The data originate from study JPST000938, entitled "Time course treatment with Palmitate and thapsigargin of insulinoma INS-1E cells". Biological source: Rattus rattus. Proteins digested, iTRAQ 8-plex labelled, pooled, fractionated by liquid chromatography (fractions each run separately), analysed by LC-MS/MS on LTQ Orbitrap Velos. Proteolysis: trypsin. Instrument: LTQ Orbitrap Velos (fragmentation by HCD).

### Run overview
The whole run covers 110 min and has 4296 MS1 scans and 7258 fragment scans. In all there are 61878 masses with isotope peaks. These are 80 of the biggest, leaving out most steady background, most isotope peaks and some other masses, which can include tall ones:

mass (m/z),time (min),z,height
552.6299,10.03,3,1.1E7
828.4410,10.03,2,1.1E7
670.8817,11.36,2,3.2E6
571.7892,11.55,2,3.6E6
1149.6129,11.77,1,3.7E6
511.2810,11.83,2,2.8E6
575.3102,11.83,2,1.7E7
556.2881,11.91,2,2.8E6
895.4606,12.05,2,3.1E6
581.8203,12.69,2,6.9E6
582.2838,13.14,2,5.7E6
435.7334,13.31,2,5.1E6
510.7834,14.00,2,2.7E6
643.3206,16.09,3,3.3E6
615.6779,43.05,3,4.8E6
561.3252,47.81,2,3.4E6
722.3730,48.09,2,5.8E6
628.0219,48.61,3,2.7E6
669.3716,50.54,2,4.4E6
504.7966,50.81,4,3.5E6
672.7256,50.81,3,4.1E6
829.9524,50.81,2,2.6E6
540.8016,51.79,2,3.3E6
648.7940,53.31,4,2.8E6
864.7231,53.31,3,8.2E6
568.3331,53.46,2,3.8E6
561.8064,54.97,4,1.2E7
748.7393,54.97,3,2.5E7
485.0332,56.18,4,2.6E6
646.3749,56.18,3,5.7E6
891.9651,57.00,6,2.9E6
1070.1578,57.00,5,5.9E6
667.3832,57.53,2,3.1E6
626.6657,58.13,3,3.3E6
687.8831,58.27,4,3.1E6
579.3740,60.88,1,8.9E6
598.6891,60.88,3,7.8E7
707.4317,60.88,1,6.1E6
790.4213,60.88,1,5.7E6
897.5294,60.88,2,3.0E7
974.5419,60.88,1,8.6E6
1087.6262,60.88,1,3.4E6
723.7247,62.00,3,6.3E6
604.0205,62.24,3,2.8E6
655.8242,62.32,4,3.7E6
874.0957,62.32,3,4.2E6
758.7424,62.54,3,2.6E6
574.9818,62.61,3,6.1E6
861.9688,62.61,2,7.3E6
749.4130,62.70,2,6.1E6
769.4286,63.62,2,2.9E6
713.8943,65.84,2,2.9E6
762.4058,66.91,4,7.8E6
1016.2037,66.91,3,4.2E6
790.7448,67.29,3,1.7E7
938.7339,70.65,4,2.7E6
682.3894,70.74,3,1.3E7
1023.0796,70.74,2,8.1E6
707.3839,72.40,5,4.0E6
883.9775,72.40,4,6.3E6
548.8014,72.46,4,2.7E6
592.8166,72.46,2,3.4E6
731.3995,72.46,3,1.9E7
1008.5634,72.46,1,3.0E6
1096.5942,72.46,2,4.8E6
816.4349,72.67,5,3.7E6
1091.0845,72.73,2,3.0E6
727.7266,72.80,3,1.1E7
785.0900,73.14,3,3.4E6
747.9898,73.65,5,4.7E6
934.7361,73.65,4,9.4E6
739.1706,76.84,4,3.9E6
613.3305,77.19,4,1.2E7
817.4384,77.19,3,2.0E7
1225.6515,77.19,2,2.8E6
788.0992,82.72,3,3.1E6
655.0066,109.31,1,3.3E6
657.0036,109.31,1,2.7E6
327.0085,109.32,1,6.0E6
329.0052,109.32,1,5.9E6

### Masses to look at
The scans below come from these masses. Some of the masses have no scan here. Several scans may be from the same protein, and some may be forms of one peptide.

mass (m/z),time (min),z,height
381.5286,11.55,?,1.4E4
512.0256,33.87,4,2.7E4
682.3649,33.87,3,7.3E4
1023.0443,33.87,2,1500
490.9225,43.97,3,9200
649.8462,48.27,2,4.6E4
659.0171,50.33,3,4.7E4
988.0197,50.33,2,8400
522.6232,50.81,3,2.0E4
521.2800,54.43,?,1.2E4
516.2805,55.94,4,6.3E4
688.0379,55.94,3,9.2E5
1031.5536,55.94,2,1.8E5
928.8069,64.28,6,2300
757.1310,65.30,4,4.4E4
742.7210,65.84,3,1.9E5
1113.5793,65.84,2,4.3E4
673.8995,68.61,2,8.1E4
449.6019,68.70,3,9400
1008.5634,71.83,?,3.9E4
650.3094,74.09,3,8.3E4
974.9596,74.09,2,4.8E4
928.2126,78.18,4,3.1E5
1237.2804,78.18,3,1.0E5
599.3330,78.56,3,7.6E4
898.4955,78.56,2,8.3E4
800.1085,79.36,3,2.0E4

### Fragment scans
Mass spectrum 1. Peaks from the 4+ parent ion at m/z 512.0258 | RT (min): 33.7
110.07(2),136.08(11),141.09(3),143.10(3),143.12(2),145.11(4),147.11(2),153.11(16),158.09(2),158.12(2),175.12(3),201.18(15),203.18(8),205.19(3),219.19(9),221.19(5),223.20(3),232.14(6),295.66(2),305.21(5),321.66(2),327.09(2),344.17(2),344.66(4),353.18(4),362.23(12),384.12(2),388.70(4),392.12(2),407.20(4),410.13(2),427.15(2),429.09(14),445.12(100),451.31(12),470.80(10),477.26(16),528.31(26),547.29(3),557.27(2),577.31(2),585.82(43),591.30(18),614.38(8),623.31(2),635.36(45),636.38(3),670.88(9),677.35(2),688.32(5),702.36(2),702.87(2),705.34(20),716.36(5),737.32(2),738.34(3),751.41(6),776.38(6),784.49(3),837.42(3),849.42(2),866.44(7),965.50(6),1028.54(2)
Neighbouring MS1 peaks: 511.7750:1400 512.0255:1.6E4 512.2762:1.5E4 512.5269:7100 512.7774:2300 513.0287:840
Best match: [+304.2054]-GDNNAVDDRGLYK[+304.2054]
How sure: 99%
Source protein: Signal peptidase complex catalytic subunit SEC11A (Sec11a, P42667, Rattus norvegicus)
Annotation: Y immonium (136.08), intact tag (305.21), b_1+ (362.23), y_1+ (451.31), y_5++ (470.80), b_2+ (477.26), y_6++ (528.31), y_7-NH3++ (577.31), y_7++ (585.82), b_3+ (591.30), y_2+ (614.38), y_8++ (635.36), y_9++ (670.88), a_4+ (677.35), b_4-NH3+ (688.32), b_4+ (705.34), b_11++ (716.36), b_5+ (776.38), y_4+ (784.49)

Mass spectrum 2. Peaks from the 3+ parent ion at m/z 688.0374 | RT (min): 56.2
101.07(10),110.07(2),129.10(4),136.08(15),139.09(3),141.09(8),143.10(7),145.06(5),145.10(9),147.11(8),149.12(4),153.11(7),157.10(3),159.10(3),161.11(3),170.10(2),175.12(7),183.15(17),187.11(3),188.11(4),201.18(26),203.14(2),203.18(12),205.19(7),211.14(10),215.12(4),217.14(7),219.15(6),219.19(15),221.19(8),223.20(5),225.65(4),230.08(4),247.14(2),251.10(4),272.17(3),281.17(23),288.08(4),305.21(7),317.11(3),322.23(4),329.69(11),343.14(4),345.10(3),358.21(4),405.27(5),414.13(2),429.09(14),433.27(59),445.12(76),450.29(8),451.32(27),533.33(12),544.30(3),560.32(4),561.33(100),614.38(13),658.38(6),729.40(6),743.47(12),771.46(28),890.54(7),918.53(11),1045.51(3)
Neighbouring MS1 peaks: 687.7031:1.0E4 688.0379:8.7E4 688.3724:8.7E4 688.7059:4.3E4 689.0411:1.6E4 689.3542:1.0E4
Best match: [+304.2054]-QQPLFVSGGDDYK[+304.2054]
How sure: 99%
Source protein: Coatomer subunit alpha (Copa, G3V6T1, Rattus norvegicus)
Annotation: Q immonium (101.07), Y immonium (136.08), int. SG (145.06), int. PL-CO (183.15), int. VS (187.11), int. PL (211.14), int. FV-CO (219.15), int. GGD (230.08), int. FV (247.14), int. GDD (288.08), intact tag (305.21), int. SGGD (317.11), int. GGDD (345.10), int. PLF (358.21), a_1+ (405.27), b_1+ (433.27), y_1+ (451.32), a_2+ (533.33), b_2-NH3+ (544.30), b_2+ (561.33), y_2+ (614.38), b_3+ (658.38), y_3+ (729.40), a_4+ (743.47), b_4+ (771.46), a_5+ (890.54), b_5+ (918.53), y_7+ (1045.51)

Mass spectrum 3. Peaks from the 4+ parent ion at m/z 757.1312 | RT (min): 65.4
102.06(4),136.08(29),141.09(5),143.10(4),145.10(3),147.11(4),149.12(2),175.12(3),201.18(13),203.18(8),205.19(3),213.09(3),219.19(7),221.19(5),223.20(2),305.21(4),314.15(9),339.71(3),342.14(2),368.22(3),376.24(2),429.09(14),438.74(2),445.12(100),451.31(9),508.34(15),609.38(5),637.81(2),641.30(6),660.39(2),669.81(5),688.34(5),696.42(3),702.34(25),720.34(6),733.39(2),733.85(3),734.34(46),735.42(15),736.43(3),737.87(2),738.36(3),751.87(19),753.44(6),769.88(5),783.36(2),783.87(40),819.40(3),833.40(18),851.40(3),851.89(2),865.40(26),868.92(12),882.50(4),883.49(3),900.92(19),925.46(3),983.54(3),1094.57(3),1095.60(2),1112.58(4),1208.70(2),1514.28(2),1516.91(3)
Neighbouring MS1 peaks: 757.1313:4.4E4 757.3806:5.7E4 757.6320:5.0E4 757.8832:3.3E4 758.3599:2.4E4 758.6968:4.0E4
Best match: unassigned

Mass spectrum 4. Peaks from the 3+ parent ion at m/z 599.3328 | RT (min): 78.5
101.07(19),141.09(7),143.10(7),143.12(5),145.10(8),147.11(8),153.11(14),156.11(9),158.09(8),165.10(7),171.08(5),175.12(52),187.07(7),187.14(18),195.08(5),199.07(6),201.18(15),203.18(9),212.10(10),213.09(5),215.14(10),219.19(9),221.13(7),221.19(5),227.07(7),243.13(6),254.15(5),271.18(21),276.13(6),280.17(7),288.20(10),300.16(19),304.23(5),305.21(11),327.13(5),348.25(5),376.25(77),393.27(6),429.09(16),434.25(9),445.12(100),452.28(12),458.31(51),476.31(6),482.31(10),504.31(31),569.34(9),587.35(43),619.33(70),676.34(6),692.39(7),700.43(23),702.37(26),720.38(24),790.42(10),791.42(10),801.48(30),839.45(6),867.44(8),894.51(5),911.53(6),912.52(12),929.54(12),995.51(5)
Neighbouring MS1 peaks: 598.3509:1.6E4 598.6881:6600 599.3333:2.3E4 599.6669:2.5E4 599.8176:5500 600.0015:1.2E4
Best match: [+304.2054]-AQDTFQTIEGIIR
How sure: 99%
Source protein: Serine/threonine-protein kinase SMG1 (Smg1, A0A8I6GK52, Rattus norvegicus)
Annotation: Q immonium (101.07), y_1-NH3+ (158.09), y_1+ (175.12), int. EG (187.07), int. TI-CO (187.14), int. TI (215.14), int. IE (243.13), y_2-NH3+ (271.18), int. FQ (276.13), y_2+ (288.20), int. IEG (300.16), intact tag (305.21), a_1+ (348.25), b_1+ (376.25), y_4+ (458.31), a_2+ (476.31), b_2+ (504.31), y_5-H2O+ (569.34), y_5+ (587.35), b_3+ (619.33), a_4+ (692.39), y_6+ (700.43), b_4-H2O+ (702.37), b_4+ (720.38), y_7+ (801.48), a_5+ (839.45), b_5+ (867.44), y_8-H2O+ (911.53), y_8-NH3+ (912.52), y_8+ (929.54), b_6+ (995.51)

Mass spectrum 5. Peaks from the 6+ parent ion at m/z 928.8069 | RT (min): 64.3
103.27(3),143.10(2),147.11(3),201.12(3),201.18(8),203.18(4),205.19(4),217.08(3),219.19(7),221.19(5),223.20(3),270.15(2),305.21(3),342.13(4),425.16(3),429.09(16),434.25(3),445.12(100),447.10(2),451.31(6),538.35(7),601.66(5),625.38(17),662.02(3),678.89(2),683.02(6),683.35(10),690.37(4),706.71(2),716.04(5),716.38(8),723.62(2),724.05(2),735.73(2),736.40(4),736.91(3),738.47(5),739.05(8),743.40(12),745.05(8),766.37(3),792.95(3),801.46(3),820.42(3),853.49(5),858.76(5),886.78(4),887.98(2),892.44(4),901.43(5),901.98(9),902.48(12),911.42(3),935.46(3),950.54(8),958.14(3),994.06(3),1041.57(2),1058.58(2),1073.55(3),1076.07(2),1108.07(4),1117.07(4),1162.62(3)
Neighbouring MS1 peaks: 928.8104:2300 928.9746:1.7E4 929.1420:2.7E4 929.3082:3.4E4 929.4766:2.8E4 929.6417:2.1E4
Best match: unidentified

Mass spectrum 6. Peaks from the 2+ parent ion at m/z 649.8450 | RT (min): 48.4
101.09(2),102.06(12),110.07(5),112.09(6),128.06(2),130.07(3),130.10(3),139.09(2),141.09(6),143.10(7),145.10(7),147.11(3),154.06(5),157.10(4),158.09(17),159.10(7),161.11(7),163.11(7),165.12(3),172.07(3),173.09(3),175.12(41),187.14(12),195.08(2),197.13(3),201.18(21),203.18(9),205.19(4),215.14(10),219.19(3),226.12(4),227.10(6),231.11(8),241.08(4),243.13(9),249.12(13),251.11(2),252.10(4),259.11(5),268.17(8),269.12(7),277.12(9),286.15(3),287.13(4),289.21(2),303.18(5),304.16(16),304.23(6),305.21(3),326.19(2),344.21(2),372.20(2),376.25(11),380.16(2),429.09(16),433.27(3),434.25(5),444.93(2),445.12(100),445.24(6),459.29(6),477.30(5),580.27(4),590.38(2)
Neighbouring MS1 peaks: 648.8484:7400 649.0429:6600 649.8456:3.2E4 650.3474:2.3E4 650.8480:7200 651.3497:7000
Best match: [+304.2054]-ATLEFEER
How sure: 95%
Source protein: protein-serine/threonine phosphatase (Ssh2, A0ABK0L091, Rattus norvegicus)
Annotation: E immonium (102.06), R-NH3 immonium (112.09), y_1-NH3+ (158.09), y_1+ (175.12), y_2-H2O+ (286.15), y_2-NH3+ (287.13), y_2+ (304.16), intact tag (305.21), b_1+ (376.25), b_2-H2O+ (459.29), b_2+ (477.30), y_4+ (580.27), b_3+ (590.38)

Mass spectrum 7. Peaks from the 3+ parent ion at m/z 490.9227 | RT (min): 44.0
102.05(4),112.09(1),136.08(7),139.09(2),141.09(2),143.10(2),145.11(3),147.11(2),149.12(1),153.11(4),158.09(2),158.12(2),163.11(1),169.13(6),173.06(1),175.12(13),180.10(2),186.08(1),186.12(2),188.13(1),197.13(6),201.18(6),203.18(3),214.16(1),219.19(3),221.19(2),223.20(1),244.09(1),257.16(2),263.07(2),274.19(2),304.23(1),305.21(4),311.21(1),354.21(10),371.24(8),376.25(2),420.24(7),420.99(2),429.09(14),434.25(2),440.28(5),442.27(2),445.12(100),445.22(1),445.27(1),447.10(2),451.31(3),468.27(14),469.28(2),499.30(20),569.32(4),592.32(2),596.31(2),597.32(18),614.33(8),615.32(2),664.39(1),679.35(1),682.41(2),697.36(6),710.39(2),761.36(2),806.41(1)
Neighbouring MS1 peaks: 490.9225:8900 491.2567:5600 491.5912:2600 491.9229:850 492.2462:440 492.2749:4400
Best match: [+304.2054]-YEIM[+15.9949]DGAPVR
How sure: 99%
Source protein: Similar to Vacuolar protein sorting 26 homolog (VPS26 protein homolog), isoform CRA_a (Vps26b, M0R4K2, Rattus norvegicus)
Annotation: E immonium (102.05), R-NH3 immonium (112.09), Y immonium (136.08), y_1-NH3+ (158.09), y_1+ (175.12), y_3++ (186.12), int. DGA (244.09), y_2-NH3+ (257.16), y_2+ (274.19), intact tag (305.21), y_3-NH3+ (354.21), y_3+ (371.24), a_1+ (440.28), y_4+ (442.27), b_1+ (468.27), b_1+ isotope (469.28), y_5+ (499.30), a_2+ (569.32), y_6-H2O+ (596.31), b_2+ (597.32), y_6+ (614.33), y_6+ isotope (615.32), a_3+ (682.41), y_7-CH4SO+ (697.36), y_7+ (761.36)

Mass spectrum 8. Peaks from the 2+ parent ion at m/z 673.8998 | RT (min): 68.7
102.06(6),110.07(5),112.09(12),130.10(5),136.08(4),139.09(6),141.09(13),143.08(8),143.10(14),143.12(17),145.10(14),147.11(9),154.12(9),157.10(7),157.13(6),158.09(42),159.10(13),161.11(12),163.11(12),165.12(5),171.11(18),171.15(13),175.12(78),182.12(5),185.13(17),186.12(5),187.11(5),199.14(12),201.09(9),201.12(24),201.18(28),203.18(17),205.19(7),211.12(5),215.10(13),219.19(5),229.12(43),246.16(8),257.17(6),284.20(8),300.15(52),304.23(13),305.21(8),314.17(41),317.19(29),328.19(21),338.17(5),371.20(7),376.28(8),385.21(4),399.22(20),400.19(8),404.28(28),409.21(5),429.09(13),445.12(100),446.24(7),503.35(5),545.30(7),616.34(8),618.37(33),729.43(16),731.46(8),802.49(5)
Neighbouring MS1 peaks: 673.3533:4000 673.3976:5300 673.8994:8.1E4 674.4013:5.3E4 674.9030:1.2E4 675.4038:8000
Best match: [+304.2054]-VVDLAVEAAR
How sure: 99%
Source protein: Cytosolic endo-beta-N-acetylglucosaminidase (Engase, A6HL61, Rattus norvegicus)
Annotation: E immonium (102.06), R-NH3 immonium (112.09), y_1-NH3+ (158.09), y_1+ (175.12), y_2+ (246.16), int. LAV (284.20), int. DLA (300.15), intact tag (305.21), y_3+ (317.19), int. VDL (328.19), int. AVEA (371.20), a_1+ (376.28), int. VDLA (399.22), b_1+ (404.28), y_4+ (446.24), b_2+ (503.35), y_5+ (545.30), y_6+ (616.34), b_3+ (618.37), y_7+ (729.43), b_4+ (731.46), b_5+ (802.49)

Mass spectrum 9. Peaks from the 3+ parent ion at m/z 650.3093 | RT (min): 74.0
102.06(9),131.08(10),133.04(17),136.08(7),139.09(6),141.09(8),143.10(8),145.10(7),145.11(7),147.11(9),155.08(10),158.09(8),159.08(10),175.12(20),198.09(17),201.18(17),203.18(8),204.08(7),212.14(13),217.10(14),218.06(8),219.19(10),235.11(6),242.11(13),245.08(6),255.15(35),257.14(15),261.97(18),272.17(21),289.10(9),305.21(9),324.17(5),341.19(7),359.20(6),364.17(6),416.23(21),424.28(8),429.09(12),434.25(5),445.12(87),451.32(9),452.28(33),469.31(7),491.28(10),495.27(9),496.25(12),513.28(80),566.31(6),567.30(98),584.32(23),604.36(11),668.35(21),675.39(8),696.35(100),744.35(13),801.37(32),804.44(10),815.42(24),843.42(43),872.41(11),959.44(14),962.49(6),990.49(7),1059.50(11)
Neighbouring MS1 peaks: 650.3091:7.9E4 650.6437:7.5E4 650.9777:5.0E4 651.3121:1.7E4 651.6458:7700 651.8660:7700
Best match: [+304.2054]-FDEFFSAGC[+57.0215]APGSPR
How sure: 99%
Source protein: Hemiferrin (LOC286987, Q64599, Rattus norvegicus)
Annotation: E immonium (102.06), int. SA-CO (131.08), C(cam) immonium (133.04), int. PG (155.08), y_1-NH3+ (158.09), int. SA (159.08), y_1+ (175.12), int. FS-H2O (217.10), int. GC[+57.0215] (218.06), int. FS (235.11), int. PGS (242.11), int. DE (245.08), y_2-NH3+ (255.15), y_5++ (257.14), y_2+ (272.17), int. AGC[+57.0215] (289.10), intact tag (305.21), y_3-H2O+ (341.19), y_3+ (359.20), y_7-NH3++ (364.17), y_4+ (416.23), a_1+ (424.28), b_1+ (452.28), y_5-H2O+ (495.27), y_5-NH3+ (496.25), y_5+ (513.28), y_6-H2O+ (566.31), b_2+ (567.30), y_6+ (584.32), a_3+ (668.35), b_3+ (696.35), y_7+ (744.35), y_8+ (801.37), a_4+ (815.42), b_4+ (843.42), y_9+ (872.41), y_10+ (959.44), a_5+ (962.49), b_5+ (990.49), b_6-H2O+ (1059.50)

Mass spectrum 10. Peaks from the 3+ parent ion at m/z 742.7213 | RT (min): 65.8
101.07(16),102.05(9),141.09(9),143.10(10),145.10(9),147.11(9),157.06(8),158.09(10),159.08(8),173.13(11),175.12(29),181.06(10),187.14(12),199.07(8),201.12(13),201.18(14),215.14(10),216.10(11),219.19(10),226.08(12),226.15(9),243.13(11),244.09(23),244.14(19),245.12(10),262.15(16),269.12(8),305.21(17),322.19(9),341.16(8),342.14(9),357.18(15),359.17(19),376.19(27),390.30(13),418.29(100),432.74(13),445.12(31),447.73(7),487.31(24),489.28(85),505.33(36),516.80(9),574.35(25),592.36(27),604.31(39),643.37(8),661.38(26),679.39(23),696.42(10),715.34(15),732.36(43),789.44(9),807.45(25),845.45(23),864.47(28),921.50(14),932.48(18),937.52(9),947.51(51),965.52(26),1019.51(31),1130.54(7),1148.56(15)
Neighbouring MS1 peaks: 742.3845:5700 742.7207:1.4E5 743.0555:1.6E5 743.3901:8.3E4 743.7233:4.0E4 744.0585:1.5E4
Best match: [+304.2054]-LSSSQGTIESSLQDINSR
How sure: 99%
Source protein: Serine/threonine-protein kinase TBK1 (Tbk1, D4A7D3, Rattus norvegicus)
Annotation: Q immonium (101.07), E immonium (102.05), y_1-NH3+ (158.09), int. GT (159.08), int. SL-CO (173.13), y_1+ (175.12), int. TI-CO (187.14), int. SL (201.12), int. TI (215.14), int. SQ (216.10), int. IE (243.13), int. QD (244.09), y_2-H2O+ (244.14), y_2-NH3+ (245.12), y_2+ (262.15), intact tag (305.21), int. LQD (357.18), y_3-NH3+ (359.17), y_3+ (376.19), a_1+ (390.30), b_1+ (418.29), b_2-H2O+ (487.31), y_4+ (489.28), b_2+ (505.33), b_3-H2O+ (574.35), b_3+ (592.36), y_5+ (604.31), b_4-H2O+ (661.38), b_4+ (679.39), y_6-NH3+ (715.34), y_6+ (732.36), b_5-H2O+ (789.44), b_5+ (807.45), y_7+ (845.45), b_6+ (864.47), y_8+ (932.48), a_7+ (937.52), b_7-H2O+ (947.51), b_7+ (965.52), y_9+ (1019.51), y_10-H2O+ (1130.54), y_10+ (1148.56)

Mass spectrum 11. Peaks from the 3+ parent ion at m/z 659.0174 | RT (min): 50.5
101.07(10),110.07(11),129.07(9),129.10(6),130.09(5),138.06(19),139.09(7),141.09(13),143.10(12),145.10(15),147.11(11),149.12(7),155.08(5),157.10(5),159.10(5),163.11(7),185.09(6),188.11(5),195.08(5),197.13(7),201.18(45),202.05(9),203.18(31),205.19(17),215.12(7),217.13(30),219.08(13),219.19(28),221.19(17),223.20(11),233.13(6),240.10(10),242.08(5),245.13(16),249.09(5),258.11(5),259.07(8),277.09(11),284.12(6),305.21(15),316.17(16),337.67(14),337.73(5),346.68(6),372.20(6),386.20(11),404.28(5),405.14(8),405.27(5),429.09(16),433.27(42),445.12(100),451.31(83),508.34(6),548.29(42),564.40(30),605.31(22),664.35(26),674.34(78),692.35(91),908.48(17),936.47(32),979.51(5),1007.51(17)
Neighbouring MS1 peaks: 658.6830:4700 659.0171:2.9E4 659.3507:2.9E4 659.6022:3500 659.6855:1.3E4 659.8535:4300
Best match: [+304.2054]-QDGSPFAM[+15.9949]EQIK[+304.2054]
How sure: 99%
Source protein: 3-hydroxyisobutyryl-CoA hydrolase, mitochondrial (Hibch, Q5XIE6, Rattus norvegicus)
Annotation: Q immonium (101.07), intact tag (305.21), int. PFA (316.17), int. M[+15.9949]EQ (405.14), a_1+ (405.27), b_1+ (433.27), y_1+ (451.31), b_2+ (548.29), y_2+ (564.40), b_3+ (605.31), a_4+ (664.35), b_4-H2O+ (674.34), b_4+ (692.35), a_6+ (908.48), b_6+ (936.47), a_7+ (979.51), b_7+ (1007.51)

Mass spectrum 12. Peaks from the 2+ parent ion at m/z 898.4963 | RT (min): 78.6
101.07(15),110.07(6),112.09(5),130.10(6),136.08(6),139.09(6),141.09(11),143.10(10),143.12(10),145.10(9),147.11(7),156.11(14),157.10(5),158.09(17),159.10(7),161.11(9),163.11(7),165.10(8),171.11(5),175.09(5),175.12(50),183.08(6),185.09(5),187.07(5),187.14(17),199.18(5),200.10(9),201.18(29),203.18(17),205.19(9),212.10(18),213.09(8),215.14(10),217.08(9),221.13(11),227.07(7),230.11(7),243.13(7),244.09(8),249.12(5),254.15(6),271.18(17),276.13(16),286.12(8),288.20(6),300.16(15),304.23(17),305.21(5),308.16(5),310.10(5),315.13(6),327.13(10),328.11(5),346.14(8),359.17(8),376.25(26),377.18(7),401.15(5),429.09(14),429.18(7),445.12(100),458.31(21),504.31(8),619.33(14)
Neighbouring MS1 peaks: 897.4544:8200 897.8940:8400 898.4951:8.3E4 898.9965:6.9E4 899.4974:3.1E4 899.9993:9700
Same neutral mass as scan 4, in a different charge state and at about the same time. The peaks in common include that scan's b_1+, b_2+, b_3+, y_1+, y_2+ and y_4+.
Best match: [+304.2054]-AQDTFQTIEGIIR
How sure: 99%
Source protein: Serine/threonine-protein kinase SMG1 (Smg1, A0A8I6GK52, Rattus norvegicus)
Annotation: Q immonium (101.07), R-NH3 immonium (112.09), y_1-NH3+ (158.09), y_1+ (175.12), y_2-NH3+ (271.18), y_2+ (288.20), int. IEG (300.16), intact tag (305.21), int. TFQ-H2O (359.17), b_1+ (376.25), int. TFQ (377.18), y_4+ (458.31), b_2+ (504.31), b_3+ (619.33)

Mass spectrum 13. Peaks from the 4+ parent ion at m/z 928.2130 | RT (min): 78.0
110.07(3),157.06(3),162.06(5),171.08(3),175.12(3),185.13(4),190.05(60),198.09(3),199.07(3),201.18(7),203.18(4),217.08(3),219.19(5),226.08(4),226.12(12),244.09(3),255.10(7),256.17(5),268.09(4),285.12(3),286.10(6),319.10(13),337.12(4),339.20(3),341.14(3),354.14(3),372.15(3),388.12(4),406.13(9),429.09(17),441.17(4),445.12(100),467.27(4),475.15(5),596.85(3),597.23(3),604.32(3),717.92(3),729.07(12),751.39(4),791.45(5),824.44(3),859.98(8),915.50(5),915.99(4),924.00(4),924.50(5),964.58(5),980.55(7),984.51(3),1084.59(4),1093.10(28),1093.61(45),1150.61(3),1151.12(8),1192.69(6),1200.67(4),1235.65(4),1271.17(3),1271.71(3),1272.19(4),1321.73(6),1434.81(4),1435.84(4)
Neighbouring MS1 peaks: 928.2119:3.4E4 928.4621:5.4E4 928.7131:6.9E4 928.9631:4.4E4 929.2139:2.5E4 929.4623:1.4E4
Best match: [+42.0106]-M[+15.9949]ESSSSSSGSALAAVDPQLQHFIEVETQK[+304.2054]QR
How sure: 99%
Source protein: Mitochondrial import inner membrane translocase subunit Tim8 A (Timm8a, Q9WVA1, Rattus norvegicus)
Annotation: H immonium (110.07), a_1+ (162.06), y_1+ (175.12), int. AL (185.13), b_1+ (190.05), int. ES-H2O (199.07), int. ES (217.08), int. PQ (226.12), b_2-CH4SO+ (255.10), int. ALA (256.17), b_2+ (319.10), int. PQL (339.20), int. DPQ (341.14), b_3-H2O+ (388.12), b_3+ (406.13), int. PQLQ (467.27), b_4-H2O+ (475.15), y_7++ (596.85), int. PQLQH (604.32), y_9++ (717.92), y_15+++ (729.07), int. PQLQHF (751.39), y_10++ (791.45), y_11++ (859.98), y_12-NH3++ (915.50), y_12-NH3++ isotope (915.99), y_12++ (924.00), y_12++ isotope (924.50), y_5+ (964.58), y_13++ (980.55), y_15-NH3++ (1084.59), y_15++ (1093.10), y_6+ (1093.61), y_16++ (1150.61), y_7+ (1192.69), y_18++ (1235.65), y_19++ (1271.17), y_8+ (1321.73), y_9+ (1434.81)

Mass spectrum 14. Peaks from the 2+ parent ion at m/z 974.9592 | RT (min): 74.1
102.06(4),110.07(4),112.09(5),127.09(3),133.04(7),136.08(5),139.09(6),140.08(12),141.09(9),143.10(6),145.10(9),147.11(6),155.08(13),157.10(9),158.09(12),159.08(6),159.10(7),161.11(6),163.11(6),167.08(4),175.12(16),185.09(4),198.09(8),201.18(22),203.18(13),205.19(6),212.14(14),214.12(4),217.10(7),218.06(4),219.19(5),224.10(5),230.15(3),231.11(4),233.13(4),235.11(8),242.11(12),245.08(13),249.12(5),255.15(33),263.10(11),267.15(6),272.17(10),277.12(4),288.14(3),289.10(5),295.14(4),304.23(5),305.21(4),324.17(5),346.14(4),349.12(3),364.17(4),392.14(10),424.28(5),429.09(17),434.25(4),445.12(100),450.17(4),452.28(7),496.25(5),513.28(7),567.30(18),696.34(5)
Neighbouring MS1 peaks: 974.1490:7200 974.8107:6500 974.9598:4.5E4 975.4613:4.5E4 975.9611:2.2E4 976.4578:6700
The same neutral mass as scan 9, at another charge and at about the same time. The peaks in common include that scan's b_1+, b_2+, b_3+, y_1+, y_2+ and y_5+.
Best match: [+304.2054]-FDEFFSAGC[+57.0215]APGSPR
How sure: 90%
Source protein: Hemiferrin (LOC286987, Q64599, Rattus norvegicus)
Annotation: E immonium (102.06), R-NH3 immonium (112.09), C(cam) immonium (133.04), y_1-NH3+ (158.09), y_1+ (175.12), int. PGS-H2O (224.10), int. PGS (242.11), y_2-NH3+ (255.15), y_2+ (272.17), int. AGC[+57.0215] (289.10), intact tag (305.21), y_7-NH3++ (364.17), int. DEF (392.14), a_1+ (424.28), b_1+ (452.28), y_5-NH3+ (496.25), y_5+ (513.28), b_2+ (567.30), b_3+ (696.34)

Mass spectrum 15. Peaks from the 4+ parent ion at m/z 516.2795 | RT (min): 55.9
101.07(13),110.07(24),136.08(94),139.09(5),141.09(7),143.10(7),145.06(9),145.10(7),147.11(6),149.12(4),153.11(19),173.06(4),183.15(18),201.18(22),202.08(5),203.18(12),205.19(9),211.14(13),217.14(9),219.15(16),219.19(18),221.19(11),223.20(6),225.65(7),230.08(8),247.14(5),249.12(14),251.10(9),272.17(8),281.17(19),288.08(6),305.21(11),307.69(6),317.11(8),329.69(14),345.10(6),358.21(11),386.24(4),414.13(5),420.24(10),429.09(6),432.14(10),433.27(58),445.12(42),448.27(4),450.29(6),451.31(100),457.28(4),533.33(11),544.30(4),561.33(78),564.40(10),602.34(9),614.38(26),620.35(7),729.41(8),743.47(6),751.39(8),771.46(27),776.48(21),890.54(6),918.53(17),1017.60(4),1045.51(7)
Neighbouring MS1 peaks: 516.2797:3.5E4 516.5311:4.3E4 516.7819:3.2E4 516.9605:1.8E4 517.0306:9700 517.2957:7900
Same neutral mass as scan 2, in a different charge state and at about the same time. Recurring here: scan 2's b_1+, b_2+, b_4+, b_5+, y_1+, y_2+, y_3+ and y_7+.
Best match: [+304.2054]-QQPLFVSGGDDYK[+304.2054]
How sure: 99%
Source protein: Coatomer subunit alpha (Copa, G3V6T1, Rattus norvegicus)
Annotation: Q immonium (101.07), Y immonium (136.08), int. SG (145.06), int. GD (173.06), int. PL-CO (183.15), int. SGG (202.08), int. PL (211.14), int. FV-CO (219.15), int. GGD (230.08), int. FV (247.14), int. GDD (288.08), intact tag (305.21), y_2++ (307.69), int. SGGD (317.11), int. GGDD (345.10), int. PLF (358.21), b_1+ (433.27), y_1+ (451.31), int. PLFV (457.28), a_2+ (533.33), b_2-NH3+ (544.30), b_2+ (561.33), y_2+ (614.38), y_3+ (729.41), a_4+ (743.47), y_11++ (751.39), b_4+ (771.46), a_5+ (890.54), b_5+ (918.53), b_6+ (1017.60), y_7+ (1045.51)

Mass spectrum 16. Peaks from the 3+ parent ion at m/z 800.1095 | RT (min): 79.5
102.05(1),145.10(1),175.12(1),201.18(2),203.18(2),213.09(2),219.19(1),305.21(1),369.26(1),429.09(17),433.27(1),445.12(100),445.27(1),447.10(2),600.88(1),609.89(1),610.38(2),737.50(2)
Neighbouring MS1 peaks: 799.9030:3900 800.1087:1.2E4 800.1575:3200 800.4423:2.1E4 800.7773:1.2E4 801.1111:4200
Best match: unassigned

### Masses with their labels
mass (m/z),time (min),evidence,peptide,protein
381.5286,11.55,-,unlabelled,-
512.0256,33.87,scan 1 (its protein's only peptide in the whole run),[+304.2054]-GDNNAVDDRGLYK[+304.2054],Sec11a (rests on one peptide)
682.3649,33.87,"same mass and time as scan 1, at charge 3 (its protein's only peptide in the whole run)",[+304.2054]-GDNNAVDDRGLYK[+304.2054],Sec11a (rests on one peptide)
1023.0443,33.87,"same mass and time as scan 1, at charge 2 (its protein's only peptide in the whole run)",[+304.2054]-GDNNAVDDRGLYK[+304.2054],Sec11a (rests on one peptide)
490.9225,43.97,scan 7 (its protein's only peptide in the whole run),[+304.2054]-YEIM[+15.9949]DGAPVR,Vps26b (rests on one peptide)
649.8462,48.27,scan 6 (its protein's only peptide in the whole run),[+304.2054]-ATLEFEER,Ssh2 (rests on one peptide)
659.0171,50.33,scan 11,[+304.2054]-QDGSPFAM[+15.9949]EQIK[+304.2054],Hibch
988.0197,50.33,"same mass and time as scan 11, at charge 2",[+304.2054]-QDGSPFAM[+15.9949]EQIK[+304.2054],Hibch
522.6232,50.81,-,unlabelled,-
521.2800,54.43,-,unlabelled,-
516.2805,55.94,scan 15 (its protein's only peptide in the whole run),[+304.2054]-QQPLFVSGGDDYK[+304.2054],Copa (rests on one peptide)
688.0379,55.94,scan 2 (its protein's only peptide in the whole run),[+304.2054]-QQPLFVSGGDDYK[+304.2054],Copa (rests on one peptide)
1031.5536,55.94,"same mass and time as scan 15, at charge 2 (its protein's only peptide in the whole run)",[+304.2054]-QQPLFVSGGDDYK[+304.2054],Copa (rests on one peptide)
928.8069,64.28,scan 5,unlabelled,-
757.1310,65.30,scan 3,unlabelled,-
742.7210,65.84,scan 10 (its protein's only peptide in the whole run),[+304.2054]-LSSSQGTIESSLQDINSR,Tbk1 (rests on one peptide)
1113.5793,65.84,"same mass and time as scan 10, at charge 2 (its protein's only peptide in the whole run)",[+304.2054]-LSSSQGTIESSLQDINSR,Tbk1 (rests on one peptide)
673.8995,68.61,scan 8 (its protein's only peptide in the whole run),[+304.2054]-VVDLAVEAAR,Engase (rests on one peptide)
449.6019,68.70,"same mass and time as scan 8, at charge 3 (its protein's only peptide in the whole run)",[+304.2054]-VVDLAVEAAR,Engase (rests on one peptide)
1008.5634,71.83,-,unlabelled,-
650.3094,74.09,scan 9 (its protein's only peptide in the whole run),[+304.2054]-FDEFFSAGC[+57.0215]APGSPR,Hemiferrin (Q64599) (rests on one peptide)
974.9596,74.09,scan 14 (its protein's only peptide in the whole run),[+304.2054]-FDEFFSAGC[+57.0215]APGSPR,Hemiferrin (Q64599) (rests on one peptide)
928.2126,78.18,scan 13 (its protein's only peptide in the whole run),[+42.0106]-M[+15.9949]ESSSSSSGSALAAVDPQLQHFIEVETQK[+304.2054]QR,Timm8a (rests on one peptide)
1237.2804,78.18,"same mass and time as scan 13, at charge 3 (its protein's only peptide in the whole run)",[+42.0106]-M[+15.9949]ESSSSSSGSALAAVDPQLQHFIEVETQK[+304.2054]QR,Timm8a (rests on one peptide)
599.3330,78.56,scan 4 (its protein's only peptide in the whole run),[+304.2054]-AQDTFQTIEGIIR,Smg1 (rests on one peptide)
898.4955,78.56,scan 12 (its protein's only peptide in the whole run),[+304.2054]-AQDTFQTIEGIIR,Smg1 (rests on one peptide)
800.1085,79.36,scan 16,unlabelled,-